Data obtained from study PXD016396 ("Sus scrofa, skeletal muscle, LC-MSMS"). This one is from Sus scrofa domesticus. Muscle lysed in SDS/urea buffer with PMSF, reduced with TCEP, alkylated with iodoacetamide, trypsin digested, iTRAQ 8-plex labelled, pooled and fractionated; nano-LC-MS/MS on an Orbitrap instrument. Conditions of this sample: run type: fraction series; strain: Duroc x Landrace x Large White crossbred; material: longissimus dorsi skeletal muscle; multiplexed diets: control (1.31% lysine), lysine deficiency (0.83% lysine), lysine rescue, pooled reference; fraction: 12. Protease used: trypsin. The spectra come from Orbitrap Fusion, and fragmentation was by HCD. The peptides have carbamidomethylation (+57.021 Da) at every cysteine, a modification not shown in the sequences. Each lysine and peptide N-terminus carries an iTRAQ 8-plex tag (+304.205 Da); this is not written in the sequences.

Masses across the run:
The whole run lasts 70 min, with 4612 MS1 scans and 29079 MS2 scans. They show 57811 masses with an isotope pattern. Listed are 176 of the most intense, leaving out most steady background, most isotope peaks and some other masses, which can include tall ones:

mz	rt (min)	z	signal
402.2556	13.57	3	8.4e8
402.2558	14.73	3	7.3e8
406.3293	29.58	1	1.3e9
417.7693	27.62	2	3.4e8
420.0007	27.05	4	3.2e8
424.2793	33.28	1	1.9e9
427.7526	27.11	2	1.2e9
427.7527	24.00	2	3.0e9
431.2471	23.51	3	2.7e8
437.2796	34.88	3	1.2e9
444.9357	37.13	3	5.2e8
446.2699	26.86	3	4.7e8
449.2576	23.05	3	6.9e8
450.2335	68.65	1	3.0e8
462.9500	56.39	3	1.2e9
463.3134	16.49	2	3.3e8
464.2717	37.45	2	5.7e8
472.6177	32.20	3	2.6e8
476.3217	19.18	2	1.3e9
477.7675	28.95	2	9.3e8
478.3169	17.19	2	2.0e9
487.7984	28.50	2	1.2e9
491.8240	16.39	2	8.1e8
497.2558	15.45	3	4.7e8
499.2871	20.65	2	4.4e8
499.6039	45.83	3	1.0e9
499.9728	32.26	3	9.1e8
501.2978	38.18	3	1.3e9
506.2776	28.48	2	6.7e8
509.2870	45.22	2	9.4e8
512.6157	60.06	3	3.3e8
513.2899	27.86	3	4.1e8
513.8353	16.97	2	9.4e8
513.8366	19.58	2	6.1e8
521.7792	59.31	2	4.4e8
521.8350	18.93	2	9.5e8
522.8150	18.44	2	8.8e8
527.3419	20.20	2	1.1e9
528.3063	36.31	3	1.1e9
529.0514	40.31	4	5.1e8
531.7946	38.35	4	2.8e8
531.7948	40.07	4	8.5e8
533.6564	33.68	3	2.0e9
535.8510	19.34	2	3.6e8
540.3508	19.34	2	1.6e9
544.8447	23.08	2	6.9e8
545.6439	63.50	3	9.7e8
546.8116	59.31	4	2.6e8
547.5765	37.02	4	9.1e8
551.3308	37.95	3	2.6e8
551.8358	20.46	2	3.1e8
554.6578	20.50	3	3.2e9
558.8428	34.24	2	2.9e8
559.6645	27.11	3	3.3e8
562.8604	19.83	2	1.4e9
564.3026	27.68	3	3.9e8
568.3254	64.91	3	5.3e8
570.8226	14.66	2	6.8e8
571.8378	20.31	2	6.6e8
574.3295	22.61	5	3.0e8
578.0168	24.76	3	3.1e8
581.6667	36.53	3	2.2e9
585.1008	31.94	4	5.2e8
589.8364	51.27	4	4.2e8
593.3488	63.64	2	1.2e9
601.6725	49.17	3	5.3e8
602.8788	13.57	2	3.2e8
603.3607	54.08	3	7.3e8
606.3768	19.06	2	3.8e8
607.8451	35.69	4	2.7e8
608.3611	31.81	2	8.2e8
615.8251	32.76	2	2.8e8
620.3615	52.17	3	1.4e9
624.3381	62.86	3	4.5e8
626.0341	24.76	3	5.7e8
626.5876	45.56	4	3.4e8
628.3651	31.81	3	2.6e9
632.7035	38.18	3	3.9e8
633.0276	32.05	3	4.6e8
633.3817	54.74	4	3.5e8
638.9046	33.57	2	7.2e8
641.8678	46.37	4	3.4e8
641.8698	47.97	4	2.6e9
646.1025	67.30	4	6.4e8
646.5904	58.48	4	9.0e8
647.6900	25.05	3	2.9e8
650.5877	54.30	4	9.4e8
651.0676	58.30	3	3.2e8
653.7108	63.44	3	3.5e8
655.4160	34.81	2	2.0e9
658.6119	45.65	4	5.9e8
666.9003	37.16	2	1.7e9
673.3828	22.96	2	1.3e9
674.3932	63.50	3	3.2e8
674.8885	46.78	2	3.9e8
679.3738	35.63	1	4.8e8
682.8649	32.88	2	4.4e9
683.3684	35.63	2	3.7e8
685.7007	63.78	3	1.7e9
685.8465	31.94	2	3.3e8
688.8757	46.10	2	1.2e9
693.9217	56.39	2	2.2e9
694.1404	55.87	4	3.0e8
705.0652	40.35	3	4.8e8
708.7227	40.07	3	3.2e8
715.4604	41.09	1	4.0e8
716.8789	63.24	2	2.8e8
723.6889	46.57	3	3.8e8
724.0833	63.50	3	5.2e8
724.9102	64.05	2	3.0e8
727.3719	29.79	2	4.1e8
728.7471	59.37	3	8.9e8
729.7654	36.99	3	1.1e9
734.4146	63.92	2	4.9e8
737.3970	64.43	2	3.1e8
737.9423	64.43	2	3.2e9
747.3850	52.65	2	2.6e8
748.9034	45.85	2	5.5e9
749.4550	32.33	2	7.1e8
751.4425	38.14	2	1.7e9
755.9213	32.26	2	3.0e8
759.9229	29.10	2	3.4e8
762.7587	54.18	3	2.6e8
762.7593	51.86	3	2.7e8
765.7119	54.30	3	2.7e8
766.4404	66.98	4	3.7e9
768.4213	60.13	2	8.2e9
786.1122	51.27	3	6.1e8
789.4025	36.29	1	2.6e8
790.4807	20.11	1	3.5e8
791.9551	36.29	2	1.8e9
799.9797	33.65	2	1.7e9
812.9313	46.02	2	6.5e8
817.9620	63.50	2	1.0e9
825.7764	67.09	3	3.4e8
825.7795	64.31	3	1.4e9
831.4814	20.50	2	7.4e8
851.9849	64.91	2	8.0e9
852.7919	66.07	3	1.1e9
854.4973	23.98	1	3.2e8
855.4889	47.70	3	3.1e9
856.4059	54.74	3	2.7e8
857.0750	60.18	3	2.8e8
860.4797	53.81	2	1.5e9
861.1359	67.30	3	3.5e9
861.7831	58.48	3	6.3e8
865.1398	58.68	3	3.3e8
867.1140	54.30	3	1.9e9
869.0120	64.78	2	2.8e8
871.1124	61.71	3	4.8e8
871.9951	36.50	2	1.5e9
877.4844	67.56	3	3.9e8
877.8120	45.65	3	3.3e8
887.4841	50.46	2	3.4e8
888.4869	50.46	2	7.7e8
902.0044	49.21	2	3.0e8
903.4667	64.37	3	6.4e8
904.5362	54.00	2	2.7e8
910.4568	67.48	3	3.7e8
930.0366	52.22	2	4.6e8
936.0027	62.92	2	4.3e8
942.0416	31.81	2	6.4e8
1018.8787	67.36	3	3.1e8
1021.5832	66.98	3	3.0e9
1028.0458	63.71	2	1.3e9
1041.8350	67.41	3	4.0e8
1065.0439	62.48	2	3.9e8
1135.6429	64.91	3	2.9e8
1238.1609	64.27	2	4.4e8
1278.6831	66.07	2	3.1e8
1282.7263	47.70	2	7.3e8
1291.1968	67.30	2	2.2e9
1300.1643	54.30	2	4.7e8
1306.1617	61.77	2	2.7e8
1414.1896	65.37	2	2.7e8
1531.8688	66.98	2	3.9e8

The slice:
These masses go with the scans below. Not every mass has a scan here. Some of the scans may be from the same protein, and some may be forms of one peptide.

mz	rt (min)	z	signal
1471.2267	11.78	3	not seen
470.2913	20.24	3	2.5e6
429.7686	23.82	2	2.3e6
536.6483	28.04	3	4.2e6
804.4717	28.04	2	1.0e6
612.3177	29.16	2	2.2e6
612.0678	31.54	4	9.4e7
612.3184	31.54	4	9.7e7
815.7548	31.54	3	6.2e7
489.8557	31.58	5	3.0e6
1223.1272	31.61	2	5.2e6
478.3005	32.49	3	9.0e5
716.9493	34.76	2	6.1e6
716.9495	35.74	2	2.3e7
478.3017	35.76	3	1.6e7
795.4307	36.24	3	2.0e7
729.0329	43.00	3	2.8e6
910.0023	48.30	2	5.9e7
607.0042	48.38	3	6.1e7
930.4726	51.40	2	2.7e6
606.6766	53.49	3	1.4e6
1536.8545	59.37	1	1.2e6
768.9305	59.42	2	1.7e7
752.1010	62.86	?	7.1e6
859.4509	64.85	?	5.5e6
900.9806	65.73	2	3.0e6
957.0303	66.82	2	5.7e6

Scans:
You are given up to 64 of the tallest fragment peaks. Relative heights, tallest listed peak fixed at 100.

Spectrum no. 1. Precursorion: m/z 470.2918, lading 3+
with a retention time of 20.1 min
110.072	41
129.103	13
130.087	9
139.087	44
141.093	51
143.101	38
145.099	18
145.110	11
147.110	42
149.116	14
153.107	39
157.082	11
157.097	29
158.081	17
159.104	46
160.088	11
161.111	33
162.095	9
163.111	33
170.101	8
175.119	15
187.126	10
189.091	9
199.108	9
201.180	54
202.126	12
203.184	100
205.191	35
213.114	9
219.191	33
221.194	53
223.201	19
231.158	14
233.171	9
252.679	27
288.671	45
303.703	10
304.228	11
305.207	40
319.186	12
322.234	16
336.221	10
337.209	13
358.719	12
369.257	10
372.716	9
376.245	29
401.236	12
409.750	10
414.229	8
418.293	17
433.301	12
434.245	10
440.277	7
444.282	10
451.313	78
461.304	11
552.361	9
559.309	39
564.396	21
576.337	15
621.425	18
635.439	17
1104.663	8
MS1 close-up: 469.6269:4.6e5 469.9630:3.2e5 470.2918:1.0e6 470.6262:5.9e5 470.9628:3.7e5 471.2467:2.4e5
Ranked matches:
#1 RDPATLK [98%]
From: Inositol monophosphatase 1 (CIDEA, A0A4X1VU37)
Assignments: 231.158: b1^2+, 288.671: b2^2+, 305.207: cleaved tag, 372.716: b4^2+, 414.229: b5-H2O^2+, 433.301: y1-H2O, 451.313: y1, 461.304: b1, 559.309: b2-NH3, 564.396: y2, 576.337: b2

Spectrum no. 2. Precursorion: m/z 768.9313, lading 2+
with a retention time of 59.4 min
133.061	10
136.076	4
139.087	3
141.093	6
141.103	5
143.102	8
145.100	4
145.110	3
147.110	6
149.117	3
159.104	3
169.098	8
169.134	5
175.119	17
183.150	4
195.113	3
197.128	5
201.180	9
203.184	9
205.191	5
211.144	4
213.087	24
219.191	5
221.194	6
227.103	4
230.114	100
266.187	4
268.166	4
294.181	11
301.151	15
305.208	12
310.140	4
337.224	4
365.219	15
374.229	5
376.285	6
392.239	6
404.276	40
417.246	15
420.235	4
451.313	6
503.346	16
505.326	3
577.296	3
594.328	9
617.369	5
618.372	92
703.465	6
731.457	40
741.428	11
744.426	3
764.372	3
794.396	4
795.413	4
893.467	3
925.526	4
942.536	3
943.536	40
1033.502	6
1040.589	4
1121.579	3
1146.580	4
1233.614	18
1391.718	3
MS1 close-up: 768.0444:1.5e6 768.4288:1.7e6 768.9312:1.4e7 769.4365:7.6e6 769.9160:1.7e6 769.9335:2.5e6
Ranked matches:
#1 VVDIPDPPVAPN [99%]
From: Myosin-binding protein C, slow-type (MYBPC1, A0A8D0UEV0)
Assignments: 133.061: y1, 141.103: internal AP-CO, 169.098: internal AP, 169.134: internal PV-CO, 183.150: internal IP-CO, 195.113: internal PP, 197.128: internal PV, 211.144: internal IP, 213.087: y2-NH3, 230.114: y2, 268.166: internal PVA, 294.181: internal PPV, 301.151: y3, 310.140: internal PDP, 365.219: internal PPVA, 376.285: a1, 404.276: b1, 503.346: b2, 577.296: y6-NH3, 594.328: y6, 618.372: b3, 703.465: a4, 731.457: b4, 925.526: b6-H2O, 943.536: b6, 1040.589: b7

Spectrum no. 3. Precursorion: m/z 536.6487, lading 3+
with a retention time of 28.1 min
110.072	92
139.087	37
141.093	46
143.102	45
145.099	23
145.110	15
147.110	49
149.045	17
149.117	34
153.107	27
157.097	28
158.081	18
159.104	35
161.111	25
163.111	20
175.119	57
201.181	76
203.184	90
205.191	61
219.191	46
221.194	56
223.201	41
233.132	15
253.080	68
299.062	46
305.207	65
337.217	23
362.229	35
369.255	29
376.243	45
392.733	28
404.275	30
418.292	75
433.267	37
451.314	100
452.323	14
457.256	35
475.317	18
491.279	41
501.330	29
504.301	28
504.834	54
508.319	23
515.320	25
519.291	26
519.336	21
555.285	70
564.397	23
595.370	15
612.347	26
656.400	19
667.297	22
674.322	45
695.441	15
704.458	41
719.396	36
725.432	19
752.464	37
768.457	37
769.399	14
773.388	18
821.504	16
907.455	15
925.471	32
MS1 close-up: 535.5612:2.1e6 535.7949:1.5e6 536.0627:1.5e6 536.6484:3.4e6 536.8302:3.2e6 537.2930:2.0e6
Ranked matches:
#1 ITHQEMIK [99%]
From: Methylthioribulose-1-phosphate dehydratase (APIP, A0A4X1SQW5)
Assignments: 110.072: immonium H, 392.733: b4^2+, 418.292: b1, 451.314: y1, 457.256: b5^2+, 501.330: b2-H2O, 519.336: b2, 564.397: y2, 656.400: b3, 695.441: y3

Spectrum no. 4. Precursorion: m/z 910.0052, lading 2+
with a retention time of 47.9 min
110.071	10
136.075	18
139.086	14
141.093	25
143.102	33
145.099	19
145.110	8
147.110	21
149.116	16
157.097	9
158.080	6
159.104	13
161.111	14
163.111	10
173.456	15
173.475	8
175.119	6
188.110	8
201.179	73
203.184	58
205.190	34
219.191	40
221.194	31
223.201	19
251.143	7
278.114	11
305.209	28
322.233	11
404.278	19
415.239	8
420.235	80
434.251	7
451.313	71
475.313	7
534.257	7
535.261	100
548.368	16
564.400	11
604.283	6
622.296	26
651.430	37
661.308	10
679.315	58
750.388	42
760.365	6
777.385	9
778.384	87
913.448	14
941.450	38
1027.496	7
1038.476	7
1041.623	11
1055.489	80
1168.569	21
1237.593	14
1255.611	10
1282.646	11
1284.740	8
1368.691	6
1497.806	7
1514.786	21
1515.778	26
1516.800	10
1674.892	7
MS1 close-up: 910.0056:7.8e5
Ranked matches:
#1 DDSGVYNISLK [99%]
From: Myosin-binding protein C, slow-type (MYBPC1, A0A8D0UEV0)
Assignments: 136.075: immonium Y, 157.097: internal GV, 278.114: internal YN, 305.209: cleaved tag, 420.235: b1, 451.313: y1, 535.261: b2, 564.400: y2, 604.283: b3-H2O, 622.296: b3, 651.430: y3, 661.308: b4-H2O, 679.315: b4, 750.388: a5, 760.365: b5-H2O, 778.384: b5, 913.448: a6, 941.450: b6, 1027.496: a7, 1038.476: b7-NH3, 1041.623: y6, 1055.489: b7, 1168.569: b8, 1237.593: b9-H2O, 1255.611: b9, 1284.740: y9, 1368.691: b10

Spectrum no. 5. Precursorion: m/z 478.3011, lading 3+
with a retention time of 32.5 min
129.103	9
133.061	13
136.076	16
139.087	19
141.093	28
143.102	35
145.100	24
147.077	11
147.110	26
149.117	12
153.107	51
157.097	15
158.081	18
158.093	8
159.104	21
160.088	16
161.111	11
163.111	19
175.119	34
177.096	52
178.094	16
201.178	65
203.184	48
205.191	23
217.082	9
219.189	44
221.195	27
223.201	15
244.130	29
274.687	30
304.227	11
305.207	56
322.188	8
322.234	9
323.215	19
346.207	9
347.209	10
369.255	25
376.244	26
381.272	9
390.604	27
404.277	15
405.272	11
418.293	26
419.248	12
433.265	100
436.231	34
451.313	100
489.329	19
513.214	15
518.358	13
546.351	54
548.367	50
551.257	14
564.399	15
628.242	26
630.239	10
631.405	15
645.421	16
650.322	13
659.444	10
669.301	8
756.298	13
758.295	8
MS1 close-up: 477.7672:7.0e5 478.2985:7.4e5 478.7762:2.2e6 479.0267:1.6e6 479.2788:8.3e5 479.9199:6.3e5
Ranked matches:
#1 QIIEPPK [95%]
From: Myosin-binding protein C, slow-type (MYBPC1, A0A8D0UEV0)
Assignments: 274.687: y2^2+, 323.215: y3^2+, 405.272: a1, 433.265: b1, 451.313: y1, 518.358: a2, 546.351: b2, 548.367: y2, 645.421: y3, 659.444: b3

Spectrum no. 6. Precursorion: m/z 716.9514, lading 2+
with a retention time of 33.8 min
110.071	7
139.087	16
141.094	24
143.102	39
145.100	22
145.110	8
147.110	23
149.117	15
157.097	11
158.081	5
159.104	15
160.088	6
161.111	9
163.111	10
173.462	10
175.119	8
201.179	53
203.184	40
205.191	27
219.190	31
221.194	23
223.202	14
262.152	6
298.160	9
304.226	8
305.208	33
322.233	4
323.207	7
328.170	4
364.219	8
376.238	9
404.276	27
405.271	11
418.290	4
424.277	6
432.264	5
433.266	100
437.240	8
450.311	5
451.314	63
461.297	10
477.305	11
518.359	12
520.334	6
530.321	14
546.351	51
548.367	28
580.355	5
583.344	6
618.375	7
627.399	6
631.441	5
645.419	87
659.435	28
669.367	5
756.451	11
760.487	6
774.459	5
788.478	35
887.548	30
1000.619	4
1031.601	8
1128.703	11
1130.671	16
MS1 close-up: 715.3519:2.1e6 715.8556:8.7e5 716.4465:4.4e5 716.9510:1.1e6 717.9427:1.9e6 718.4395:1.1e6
The same neutral mass as scan 5, in a different charge state. Recurring here: that scan's b1, b2, b3, y1, y2 and y3.
Ranked matches:
#1 QIIEPPK [99%]
From: Myosin-binding protein C, slow-type (MYBPC1, A0A8D0UEV0)
Assignments: 305.208: cleaved tag, 405.271: a1, 433.266: b1, 437.240: internal IEPP, 451.314: y1, 518.359: a2, 546.351: b2, 548.367: y2, 631.441: a3, 645.419: y3, 659.435: b3, 756.451: y4-H2O, 760.487: a4, 774.459: y4, 788.478: b4, 887.548: y5, 1000.619: y6

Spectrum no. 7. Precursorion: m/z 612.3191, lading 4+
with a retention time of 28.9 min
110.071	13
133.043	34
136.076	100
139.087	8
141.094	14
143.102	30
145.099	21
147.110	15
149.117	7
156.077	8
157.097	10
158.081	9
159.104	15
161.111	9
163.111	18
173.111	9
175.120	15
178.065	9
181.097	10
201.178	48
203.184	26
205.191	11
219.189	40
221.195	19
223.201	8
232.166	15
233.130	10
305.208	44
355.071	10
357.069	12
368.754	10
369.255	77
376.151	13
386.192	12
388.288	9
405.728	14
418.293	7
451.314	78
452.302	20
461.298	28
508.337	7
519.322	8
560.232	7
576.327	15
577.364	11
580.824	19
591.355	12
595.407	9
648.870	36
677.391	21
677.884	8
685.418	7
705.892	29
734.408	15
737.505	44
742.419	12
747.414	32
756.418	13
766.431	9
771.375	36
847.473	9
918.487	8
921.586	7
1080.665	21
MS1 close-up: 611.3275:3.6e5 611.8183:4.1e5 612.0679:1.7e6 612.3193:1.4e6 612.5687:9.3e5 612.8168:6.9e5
Ranked matches:
#1 KPSPYDGGTYCCK selected as M+1 [99%]
From: Myosin-binding protein C, slow-type (MYBPC1, A0A8D0UEV0)
Assignments: 133.043: immonium C(cam), 136.076: immonium Y, 305.208: cleaved tag, 369.255: b1^2+, 376.151: internal PYD, 386.192: y3^2+, 451.314: y1, 452.302: b3-H2O^2+, 461.298: b3^2+, 560.232: internal PSPYD, 591.355: b5^2+, 648.870: b6^2+, 677.391: b7^2+, 705.892: b8^2+, 737.505: b1, 747.414: b9-H2O^2+, 756.418: b9^2+, 771.375: y3, 921.586: b3

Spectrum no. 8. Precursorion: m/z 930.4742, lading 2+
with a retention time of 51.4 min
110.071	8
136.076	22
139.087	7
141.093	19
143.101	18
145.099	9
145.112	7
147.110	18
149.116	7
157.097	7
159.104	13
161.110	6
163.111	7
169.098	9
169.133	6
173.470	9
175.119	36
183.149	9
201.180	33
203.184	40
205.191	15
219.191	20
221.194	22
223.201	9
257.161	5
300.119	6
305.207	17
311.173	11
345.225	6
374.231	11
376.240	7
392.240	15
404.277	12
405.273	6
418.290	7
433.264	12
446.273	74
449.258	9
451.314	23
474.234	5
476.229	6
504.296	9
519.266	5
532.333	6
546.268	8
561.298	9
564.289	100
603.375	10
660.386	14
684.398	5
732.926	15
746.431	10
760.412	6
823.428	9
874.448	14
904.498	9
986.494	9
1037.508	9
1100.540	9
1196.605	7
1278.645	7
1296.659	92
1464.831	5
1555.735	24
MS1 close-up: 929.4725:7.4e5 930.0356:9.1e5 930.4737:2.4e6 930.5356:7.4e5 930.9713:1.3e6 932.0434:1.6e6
Ranked matches:
#1 SGDPVNYYVDTAVR [99%]
From: Small ribosomal subunit protein uS3 (RPS3, Q0Z8U2)
Assignments: 136.076: immonium Y, 175.119: y1, 257.161: y2-NH3, 311.173: internal PVN, 345.225: y3, 392.240: b1, 446.273: y4, 449.258: b2, 474.234: internal PVNY, 561.298: y5, 564.289: b3, 760.412: b5, 823.428: y7, 874.448: b6, 986.494: y8, 1037.508: b7, 1100.540: y9, 1278.645: y11-H2O, 1296.659: y11

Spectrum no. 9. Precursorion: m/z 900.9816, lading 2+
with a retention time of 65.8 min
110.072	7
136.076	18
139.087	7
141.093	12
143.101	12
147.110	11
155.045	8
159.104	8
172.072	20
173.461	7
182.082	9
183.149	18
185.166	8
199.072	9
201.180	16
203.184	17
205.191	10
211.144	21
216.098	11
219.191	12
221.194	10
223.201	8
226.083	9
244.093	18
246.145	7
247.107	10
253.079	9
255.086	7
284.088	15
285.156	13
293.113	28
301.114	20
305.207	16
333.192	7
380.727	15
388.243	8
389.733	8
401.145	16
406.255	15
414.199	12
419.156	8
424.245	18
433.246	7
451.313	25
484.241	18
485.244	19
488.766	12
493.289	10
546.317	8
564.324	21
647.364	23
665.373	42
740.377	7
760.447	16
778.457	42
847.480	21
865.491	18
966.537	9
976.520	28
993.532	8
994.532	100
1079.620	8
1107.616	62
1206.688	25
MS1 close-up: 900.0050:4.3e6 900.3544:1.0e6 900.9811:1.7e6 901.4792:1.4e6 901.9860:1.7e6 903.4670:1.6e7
Ranked matches:
#1 TSATISELVIGNEY [99%]
From: Myosin-binding protein C, slow-type (MYBPC1, A0A8D0UEV0)
Assignments: 136.076: immonium Y, 172.072: internal GN, 182.082: y1, 216.098: internal NE-CO, 226.083: internal NE-H2O, 244.093: internal NE, 285.156: internal IGN, 293.113: y2-H2O, 301.114: internal GNE, 406.255: b1, 414.199: internal IGNE, 493.289: b2, 546.317: b3-H2O, 564.324: b3, 647.364: b4-H2O, 665.373: b4, 760.447: b5-H2O, 778.457: b5, 847.480: b6-H2O, 865.491: b6, 966.537: a7, 976.520: b7-H2O, 994.532: b7, 1079.620: a8, 1107.616: b8, 1206.688: b9

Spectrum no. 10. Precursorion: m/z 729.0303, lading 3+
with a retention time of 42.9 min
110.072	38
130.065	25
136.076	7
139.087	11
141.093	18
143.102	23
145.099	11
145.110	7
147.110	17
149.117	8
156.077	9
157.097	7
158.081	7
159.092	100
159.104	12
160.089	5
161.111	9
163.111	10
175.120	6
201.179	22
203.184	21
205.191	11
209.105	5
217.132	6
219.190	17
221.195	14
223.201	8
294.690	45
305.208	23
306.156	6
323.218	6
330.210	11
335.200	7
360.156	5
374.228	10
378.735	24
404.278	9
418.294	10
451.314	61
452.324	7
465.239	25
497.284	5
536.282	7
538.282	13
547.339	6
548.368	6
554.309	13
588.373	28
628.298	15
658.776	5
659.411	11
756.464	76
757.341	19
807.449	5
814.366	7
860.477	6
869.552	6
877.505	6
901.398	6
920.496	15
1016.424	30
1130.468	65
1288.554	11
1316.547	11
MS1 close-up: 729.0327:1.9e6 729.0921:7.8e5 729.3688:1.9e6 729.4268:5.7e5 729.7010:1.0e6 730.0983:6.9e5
Ranked matches:
#1 CYEGSDNWLPAHK [99%]
From: Myosin-binding protein C, slow-type (MYBPC1, A0A8D0UEV0)
Assignments: 110.072: immonium H, 136.076: immonium Y, 159.092: immonium W, 294.690: y2^2+, 306.156: internal PAH, 330.210: y3^2+, 378.735: y4^2+, 451.314: y1, 465.239: b1, 588.373: y2, 628.298: b2, 659.411: y3, 756.464: y4, 757.341: b3, 814.366: b4, 869.552: y5, 901.398: b5, 1016.424: b6, 1130.468: b7, 1288.554: a8, 1316.547: b8

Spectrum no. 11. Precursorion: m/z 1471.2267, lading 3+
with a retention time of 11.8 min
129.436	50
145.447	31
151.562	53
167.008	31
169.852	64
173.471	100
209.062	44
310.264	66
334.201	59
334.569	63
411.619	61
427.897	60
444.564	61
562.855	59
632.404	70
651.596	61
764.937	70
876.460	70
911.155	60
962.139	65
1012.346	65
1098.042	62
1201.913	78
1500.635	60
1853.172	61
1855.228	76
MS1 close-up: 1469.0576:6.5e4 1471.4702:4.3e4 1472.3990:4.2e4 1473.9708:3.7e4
Ranked matches: none found

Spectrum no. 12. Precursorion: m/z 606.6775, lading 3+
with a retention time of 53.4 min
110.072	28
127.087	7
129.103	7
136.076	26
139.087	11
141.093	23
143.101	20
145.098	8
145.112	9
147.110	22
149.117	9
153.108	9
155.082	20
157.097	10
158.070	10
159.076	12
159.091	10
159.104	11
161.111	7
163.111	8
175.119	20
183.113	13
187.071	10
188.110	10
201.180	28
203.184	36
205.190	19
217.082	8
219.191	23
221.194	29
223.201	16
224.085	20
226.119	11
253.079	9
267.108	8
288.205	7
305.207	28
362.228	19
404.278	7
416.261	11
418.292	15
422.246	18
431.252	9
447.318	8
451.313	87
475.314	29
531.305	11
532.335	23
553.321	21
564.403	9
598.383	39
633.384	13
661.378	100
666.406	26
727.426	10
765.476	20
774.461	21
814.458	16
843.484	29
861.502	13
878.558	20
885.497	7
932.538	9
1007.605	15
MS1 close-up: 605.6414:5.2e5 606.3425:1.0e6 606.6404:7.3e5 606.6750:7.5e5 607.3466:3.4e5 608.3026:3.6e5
Ranked matches:
#1 GLGEISAASEFK selected as M+1 [99%]
From: Neural cell adhesion molecule 1 (NCAM1, A0A4X1TBA5)
Assignments: 362.228: b1, 447.318: a2, 451.313: y1, 475.314: b2, 532.335: b3, 598.383: y2, 633.384: a4, 661.378: b4, 727.426: y3, 774.461: b5, 814.458: y4, 843.484: b6-H2O, 861.502: b6, 885.497: y5, 932.538: b7

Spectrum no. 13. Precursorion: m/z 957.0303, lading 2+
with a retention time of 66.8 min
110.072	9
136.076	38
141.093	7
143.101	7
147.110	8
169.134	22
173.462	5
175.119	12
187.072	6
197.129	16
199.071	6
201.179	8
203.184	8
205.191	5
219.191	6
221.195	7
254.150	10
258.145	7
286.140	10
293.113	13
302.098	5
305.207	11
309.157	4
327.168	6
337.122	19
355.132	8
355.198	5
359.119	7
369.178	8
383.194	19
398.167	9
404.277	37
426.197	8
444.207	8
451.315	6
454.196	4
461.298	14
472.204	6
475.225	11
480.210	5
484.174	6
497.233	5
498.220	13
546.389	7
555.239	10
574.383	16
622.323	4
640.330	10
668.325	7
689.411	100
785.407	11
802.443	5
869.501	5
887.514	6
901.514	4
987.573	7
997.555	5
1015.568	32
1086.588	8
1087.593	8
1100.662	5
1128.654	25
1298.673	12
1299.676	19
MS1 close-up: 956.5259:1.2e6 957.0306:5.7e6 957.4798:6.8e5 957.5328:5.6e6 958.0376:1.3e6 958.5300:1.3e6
Ranked matches:
#1 VGLDPTQLPVGEN[+0.9840]GIV [75%]
From: Methylthioribulose-1-phosphate dehydratase (APIP, A0A4X1SQW5), if the peptide is right
Assignments: 254.150: internal PVG, 286.140: internal GLD, 302.098: internal GEN[+0.9840], 359.119: internal GEN[+0.9840]G, 383.194: internal GLDP, 404.277: b1, 461.298: b2, 498.220: internal PVGEN[+0.9840], 546.389: a3, 555.239: internal PVGEN[+0.9840]G, 574.383: b3, 689.411: b4, 785.407: y8, 869.501: b6-H2O, 887.514: b6, 987.573: a7, 997.555: b7-H2O, 1015.568: b7, 1100.662: a8, 1128.654: b8

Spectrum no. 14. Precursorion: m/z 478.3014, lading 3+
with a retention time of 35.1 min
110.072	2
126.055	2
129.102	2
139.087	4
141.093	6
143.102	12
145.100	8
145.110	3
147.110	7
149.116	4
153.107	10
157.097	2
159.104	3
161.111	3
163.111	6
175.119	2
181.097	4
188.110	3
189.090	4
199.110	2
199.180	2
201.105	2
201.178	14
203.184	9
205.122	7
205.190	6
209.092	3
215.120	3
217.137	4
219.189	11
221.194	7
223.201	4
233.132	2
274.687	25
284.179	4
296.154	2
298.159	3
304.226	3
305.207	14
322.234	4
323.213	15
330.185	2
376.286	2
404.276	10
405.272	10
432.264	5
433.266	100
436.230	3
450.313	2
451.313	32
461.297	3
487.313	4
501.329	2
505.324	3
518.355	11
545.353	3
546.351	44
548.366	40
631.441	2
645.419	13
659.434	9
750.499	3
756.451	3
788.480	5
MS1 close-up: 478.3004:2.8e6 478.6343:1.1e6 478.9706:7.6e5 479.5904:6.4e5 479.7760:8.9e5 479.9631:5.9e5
The same precursor as scan 5, but 3 min later. Recurring here: scan 5's b1, b2, b3, y1, y2, y2^2+, y3 and y3^2+.
Ranked matches:
#1 QIIEPPK [95%]
From: Myosin-binding protein C, slow-type (MYBPC1, A0A8D0UEV0)
Assignments: 274.687: y2^2+, 305.207: cleaved tag, 323.213: y3^2+, 405.272: a1, 433.266: b1, 451.313: y1, 518.355: a2, 546.351: b2, 548.366: y2, 631.441: a3, 645.419: y3, 659.434: b3, 756.451: y4-H2O, 788.480: b4

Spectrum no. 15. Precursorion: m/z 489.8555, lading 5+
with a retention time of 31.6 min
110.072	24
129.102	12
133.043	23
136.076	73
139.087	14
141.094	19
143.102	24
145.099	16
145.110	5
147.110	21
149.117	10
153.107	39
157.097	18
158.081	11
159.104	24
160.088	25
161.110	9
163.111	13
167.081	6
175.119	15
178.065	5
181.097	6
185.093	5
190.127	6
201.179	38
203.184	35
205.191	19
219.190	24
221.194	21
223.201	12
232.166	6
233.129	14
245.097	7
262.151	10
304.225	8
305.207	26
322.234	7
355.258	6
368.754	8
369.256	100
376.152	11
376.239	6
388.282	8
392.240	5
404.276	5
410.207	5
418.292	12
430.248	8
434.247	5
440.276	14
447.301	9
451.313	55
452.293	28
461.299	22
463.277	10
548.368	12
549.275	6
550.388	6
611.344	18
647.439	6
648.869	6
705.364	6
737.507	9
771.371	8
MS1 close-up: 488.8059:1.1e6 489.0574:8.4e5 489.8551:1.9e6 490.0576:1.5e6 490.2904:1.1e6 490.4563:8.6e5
Ranked matches:
#1 KPSPYDGGTYCCK [99%]
From: Myosin-binding protein C, slow-type (MYBPC1, A0A8D0UEV0)
Assignments: 133.043: immonium C(cam), 136.076: immonium Y, 305.207: cleaved tag, 369.256: b1^2+, 451.313: y1, 452.293: b3-H2O^2+, 461.299: b3^2+, 611.344: y2, 648.869: b6^2+, 737.507: b1, 771.371: y3

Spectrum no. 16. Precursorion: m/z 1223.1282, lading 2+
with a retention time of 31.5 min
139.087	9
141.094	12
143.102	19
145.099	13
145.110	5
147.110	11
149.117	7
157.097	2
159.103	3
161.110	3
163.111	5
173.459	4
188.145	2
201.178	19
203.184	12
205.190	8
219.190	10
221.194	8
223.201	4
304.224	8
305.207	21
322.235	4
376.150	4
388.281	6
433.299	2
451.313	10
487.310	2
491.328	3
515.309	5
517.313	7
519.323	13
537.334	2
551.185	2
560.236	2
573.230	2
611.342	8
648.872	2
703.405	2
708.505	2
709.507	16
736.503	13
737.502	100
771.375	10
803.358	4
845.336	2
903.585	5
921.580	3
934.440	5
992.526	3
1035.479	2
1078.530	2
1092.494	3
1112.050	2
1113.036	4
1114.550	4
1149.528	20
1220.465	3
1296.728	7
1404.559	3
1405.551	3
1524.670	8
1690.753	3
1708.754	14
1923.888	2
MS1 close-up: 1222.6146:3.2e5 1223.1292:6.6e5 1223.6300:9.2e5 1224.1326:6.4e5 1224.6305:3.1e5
The same neutral mass as scan 15, in a different charge state and at about the same time. Recurring here: scan 15's b1, b6^2+, y1, y2 and y3.
Ranked matches:
#1 KPSPYDGGTYCCK [99%]
From: Myosin-binding protein C, slow-type (MYBPC1, A0A8D0UEV0)
Assignments: 305.207: cleaved tag, 451.313: y1, 611.342: y2, 648.872: b6^2+, 709.507: a1, 737.502: b1, 771.375: y3, 903.585: b3-H2O, 921.580: b3, 934.440: y4, 1035.479: y5, 1092.494: y6, 1149.528: y7, 1296.728: b6, 1524.670: y10, 1690.753: y12-H2O, 1708.754: y12

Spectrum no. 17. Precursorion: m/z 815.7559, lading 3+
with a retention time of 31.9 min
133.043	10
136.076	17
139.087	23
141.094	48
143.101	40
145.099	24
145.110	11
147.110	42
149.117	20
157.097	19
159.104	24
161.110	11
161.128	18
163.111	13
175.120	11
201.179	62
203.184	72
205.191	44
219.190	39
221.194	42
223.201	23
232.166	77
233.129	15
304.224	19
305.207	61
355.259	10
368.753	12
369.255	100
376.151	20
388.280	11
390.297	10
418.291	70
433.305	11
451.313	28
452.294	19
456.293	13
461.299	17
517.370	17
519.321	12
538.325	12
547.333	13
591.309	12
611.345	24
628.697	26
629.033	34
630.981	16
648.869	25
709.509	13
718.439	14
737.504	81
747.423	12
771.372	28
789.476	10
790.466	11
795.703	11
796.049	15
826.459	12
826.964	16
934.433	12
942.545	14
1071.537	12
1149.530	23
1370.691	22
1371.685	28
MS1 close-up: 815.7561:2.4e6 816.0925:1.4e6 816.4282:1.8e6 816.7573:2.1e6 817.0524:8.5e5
The same neutral mass as scan 16, at another charge and at about the same time. The peaks in common include scan 16's b1, b6^2+, y1, y2, y3, y4 and y7.
Ranked matches:
#1 KPSPYDGGTYCCK [99%]
From: Myosin-binding protein C, slow-type (MYBPC1, A0A8D0UEV0)
Assignments: 133.043: immonium C(cam), 136.076: immonium Y, 369.255: b1^2+, 433.305: y1-H2O, 451.313: y1, 452.294: b3-H2O^2+, 461.299: b3^2+, 611.345: y2, 648.869: b6^2+, 709.509: a1, 737.504: b1, 771.372: y3, 934.433: y4, 1149.530: y7

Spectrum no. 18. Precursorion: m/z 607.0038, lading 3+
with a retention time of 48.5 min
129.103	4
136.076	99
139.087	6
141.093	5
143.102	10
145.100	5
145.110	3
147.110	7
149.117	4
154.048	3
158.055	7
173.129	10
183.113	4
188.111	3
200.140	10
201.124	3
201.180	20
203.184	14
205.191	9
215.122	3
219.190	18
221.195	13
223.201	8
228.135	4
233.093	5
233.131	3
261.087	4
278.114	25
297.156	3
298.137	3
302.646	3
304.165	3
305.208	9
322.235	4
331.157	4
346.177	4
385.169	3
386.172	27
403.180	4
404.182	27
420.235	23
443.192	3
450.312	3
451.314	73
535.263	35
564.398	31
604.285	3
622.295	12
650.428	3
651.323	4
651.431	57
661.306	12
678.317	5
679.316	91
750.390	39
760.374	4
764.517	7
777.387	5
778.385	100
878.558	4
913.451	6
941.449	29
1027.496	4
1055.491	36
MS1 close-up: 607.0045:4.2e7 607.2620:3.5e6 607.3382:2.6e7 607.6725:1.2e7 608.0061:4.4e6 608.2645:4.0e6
Same neutral mass as scan 4, at another charge. The peaks in common include that scan's b3, b4, b5, b6, b7, y1, y2 and y3.
Ranked matches:
#1 DDSGVYNISLK [99%]
From: Myosin-binding protein C, slow-type (MYBPC1, A0A8D0UEV0)
Assignments: 136.076: immonium Y, 173.129: internal IS-CO, 183.113: internal IS-H2O, 200.140: internal NI-CO, 201.124: internal IS, 228.135: internal NI, 278.114: internal YN, 420.235: b1, 451.314: y1, 535.263: b2, 564.398: y2, 604.285: b3-H2O, 622.295: b3, 651.323: a4, 651.431: y3, 661.306: b4-H2O, 679.316: b4, 750.390: a5, 760.374: b5-H2O, 764.517: y4, 778.385: b5, 878.558: y5, 913.451: a6, 941.449: b6, 1027.496: a7, 1055.491: b7

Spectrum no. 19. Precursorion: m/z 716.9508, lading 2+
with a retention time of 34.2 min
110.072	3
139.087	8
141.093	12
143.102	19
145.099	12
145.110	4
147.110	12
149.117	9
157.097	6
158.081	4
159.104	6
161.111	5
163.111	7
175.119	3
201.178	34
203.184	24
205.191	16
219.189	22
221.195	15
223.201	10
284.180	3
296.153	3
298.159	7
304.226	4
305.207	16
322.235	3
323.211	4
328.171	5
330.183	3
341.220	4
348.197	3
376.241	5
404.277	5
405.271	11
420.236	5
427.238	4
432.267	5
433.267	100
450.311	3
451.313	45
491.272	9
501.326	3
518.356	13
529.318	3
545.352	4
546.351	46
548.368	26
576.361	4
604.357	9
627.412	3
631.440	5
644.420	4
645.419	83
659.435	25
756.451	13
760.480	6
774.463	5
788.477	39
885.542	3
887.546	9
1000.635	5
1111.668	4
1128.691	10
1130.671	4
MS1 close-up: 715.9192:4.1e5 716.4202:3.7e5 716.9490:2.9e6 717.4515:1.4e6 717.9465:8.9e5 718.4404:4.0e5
The same precursor as scan 6 and at about the same time. The peaks in common include scan 6's b3, b4, y1, y2, y3, y4, y5 and y6.
Ranked matches:
#1 QIIEPPK [99%]
From: Myosin-binding protein C, slow-type (MYBPC1, A0A8D0UEV0)
Assignments: 405.271: a1, 433.267: b1, 451.313: y1, 518.356: a2, 546.351: b2, 548.368: y2, 627.412: y3-H2O, 631.440: a3, 645.419: y3, 659.435: b3, 756.451: y4-H2O, 760.480: a4, 774.463: y4, 788.477: b4, 887.546: y5, 1000.635: y6

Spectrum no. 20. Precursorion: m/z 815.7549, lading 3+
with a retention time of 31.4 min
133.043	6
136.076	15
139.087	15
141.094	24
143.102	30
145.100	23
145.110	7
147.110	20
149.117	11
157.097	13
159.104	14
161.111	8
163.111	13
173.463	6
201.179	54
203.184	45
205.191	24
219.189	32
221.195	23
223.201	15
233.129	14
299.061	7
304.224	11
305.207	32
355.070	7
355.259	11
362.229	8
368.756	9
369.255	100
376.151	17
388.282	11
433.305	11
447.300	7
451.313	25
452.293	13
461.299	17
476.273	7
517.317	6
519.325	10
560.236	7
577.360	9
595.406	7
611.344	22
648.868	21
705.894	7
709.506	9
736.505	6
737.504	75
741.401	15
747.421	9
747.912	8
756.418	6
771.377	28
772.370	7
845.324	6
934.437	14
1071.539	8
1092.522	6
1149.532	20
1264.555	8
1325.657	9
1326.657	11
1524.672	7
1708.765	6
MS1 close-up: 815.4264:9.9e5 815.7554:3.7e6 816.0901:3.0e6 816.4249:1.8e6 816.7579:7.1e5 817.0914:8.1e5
Same neutral mass as scan 16, at another charge and at about the same time. Shared peaks include scan 16's b6^2+, y1, y2, y3, y4, y7, y10 and y12.
Ranked matches:
#1 KPSPYDGGTYCCK [99%]
From: Myosin-binding protein C, slow-type (MYBPC1, A0A8D0UEV0)
Assignments: 133.043: immonium C(cam), 136.076: immonium Y, 369.255: b1^2+, 376.151: internal PYD, 433.305: y1-H2O, 451.313: y1, 452.293: b3-H2O^2+, 461.299: b3^2+, 560.236: internal PSPYD, 611.344: y2, 648.868: b6^2+, 705.894: b8^2+, 709.506: a1, 737.504: b1, 747.421: b9-H2O^2+, 747.912: b9-NH3^2+, 756.418: b9^2+, 771.377: y3, 934.437: y4, 1092.522: y6, 1149.532: y7, 1264.555: y8, 1524.672: y10, 1708.765: y12

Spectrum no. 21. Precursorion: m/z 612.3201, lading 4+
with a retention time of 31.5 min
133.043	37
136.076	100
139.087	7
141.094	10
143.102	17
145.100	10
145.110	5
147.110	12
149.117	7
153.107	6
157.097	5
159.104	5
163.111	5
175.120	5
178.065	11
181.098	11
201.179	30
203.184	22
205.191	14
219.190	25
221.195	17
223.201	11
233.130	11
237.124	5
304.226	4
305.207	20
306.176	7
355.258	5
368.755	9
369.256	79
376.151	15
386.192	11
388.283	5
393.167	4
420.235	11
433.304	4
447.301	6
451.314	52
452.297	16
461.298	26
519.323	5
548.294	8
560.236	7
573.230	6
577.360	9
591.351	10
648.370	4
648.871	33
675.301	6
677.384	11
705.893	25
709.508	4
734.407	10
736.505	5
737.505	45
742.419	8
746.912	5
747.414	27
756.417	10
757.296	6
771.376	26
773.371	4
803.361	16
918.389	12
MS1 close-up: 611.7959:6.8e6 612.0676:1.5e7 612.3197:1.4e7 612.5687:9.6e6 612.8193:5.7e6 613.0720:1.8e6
Ranked matches:
#1 KPSPYDGGTYCCK selected as M+1 [99%]
From: Myosin-binding protein C, slow-type (MYBPC1, A0A8D0UEV0)
Assignments: 133.043: immonium C(cam), 136.076: immonium Y, 306.176: y2^2+, 369.256: b1^2+, 376.151: internal PYD, 386.192: y3^2+, 433.304: y1-H2O, 451.314: y1, 452.297: b3-H2O^2+, 461.298: b3^2+, 560.236: internal PSPYD, 591.351: b5^2+, 648.871: b6^2+, 677.384: b7^2+, 705.893: b8^2+, 709.508: a1, 737.505: b1, 747.414: b9-H2O^2+, 756.417: b9^2+, 771.376: y3

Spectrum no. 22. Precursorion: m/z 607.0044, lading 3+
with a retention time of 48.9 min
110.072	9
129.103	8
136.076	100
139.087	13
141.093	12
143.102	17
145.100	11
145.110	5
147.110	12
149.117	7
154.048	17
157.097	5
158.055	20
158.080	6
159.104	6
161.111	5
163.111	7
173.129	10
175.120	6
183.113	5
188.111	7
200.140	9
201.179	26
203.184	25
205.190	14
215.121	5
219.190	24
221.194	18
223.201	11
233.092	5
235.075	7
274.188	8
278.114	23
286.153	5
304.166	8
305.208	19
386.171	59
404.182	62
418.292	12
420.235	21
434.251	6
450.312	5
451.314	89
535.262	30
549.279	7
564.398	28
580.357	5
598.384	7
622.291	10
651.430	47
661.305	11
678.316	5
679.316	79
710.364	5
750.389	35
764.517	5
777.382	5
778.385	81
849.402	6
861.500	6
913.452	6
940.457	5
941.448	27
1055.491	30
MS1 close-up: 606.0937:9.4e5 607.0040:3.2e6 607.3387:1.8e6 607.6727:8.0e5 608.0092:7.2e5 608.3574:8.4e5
Same precursor as scan 18 and at about the same time. The peaks in common include that scan's b4, b5, b6, b7, y1, y2, y3 and y4.
Ranked matches:
#1 DDSGVYNISLK [99%]
From: Myosin-binding protein C, slow-type (MYBPC1, A0A8D0UEV0)
Assignments: 129.103: internal GV-CO, 136.076: immonium Y, 157.097: internal GV, 274.188: y2-NH3^2+, 278.114: internal YN, 420.235: b1, 451.314: y1, 535.262: b2, 564.398: y2, 622.291: b3, 651.430: y3, 661.305: b4-H2O, 679.316: b4, 750.389: a5, 764.517: y4, 778.385: b5, 913.452: a6, 941.448: b6, 1055.491: b7

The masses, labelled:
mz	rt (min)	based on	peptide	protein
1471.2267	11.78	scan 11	unknown	-
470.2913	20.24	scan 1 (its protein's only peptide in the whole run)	RDPATLK	CIDEA (rests on one peptide)
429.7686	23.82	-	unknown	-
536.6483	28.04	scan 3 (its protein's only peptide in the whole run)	ITHQEMIK	APIP (rests on one peptide)
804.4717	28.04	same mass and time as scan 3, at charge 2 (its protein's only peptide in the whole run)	ITHQEMIK	APIP (rests on one peptide)
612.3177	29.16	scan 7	KPSPYDGGTYCCK selected as M+1	MYBPC1
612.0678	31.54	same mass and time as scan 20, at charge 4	KPSPYDGGTYCCK	MYBPC1
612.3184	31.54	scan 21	KPSPYDGGTYCCK selected as M+1	MYBPC1
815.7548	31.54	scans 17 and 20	KPSPYDGGTYCCK	MYBPC1
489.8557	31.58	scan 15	KPSPYDGGTYCCK	MYBPC1
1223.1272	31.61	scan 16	KPSPYDGGTYCCK	MYBPC1
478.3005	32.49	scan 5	QIIEPPK	MYBPC1
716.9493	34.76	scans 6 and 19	QIIEPPK	MYBPC1
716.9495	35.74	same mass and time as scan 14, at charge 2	QIIEPPK	MYBPC1
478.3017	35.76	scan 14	QIIEPPK	MYBPC1
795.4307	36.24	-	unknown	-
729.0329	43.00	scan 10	CYEGSDNWLPAHK	MYBPC1
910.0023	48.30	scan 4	DDSGVYNISLK	MYBPC1
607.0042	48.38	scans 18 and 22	DDSGVYNISLK	MYBPC1
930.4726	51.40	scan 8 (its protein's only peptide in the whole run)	SGDPVNYYVDTAVR	RPS3 (rests on one peptide)
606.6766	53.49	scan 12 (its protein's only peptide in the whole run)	GLGEISAASEFK selected as M+1	NCAM1 (rests on one peptide)
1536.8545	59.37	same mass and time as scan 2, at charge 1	VVDIPDPPVAPN	MYBPC1
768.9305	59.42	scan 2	VVDIPDPPVAPN	MYBPC1
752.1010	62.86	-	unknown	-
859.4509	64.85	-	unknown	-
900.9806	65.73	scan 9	TSATISELVIGNEY	MYBPC1
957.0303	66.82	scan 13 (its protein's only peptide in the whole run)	VGLDPTQLPVGEN[+0.9840]GIV (uncertain)	APIP, if the peptide is right (rests on one peptide)

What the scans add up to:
- Scans 2, 4, 5, 6, 7, 9, 10, 14, 15, 16, 17, 18, 19, 20, 21 and 22: 6 peptides of Myosin-binding protein C, slow-type (MYBPC1, A0A8D0UEV0). These scans cover residues 676-686, 700-711, 841-853, 898-904, 1054-1067 and 1174-1186 of its 1231 residues.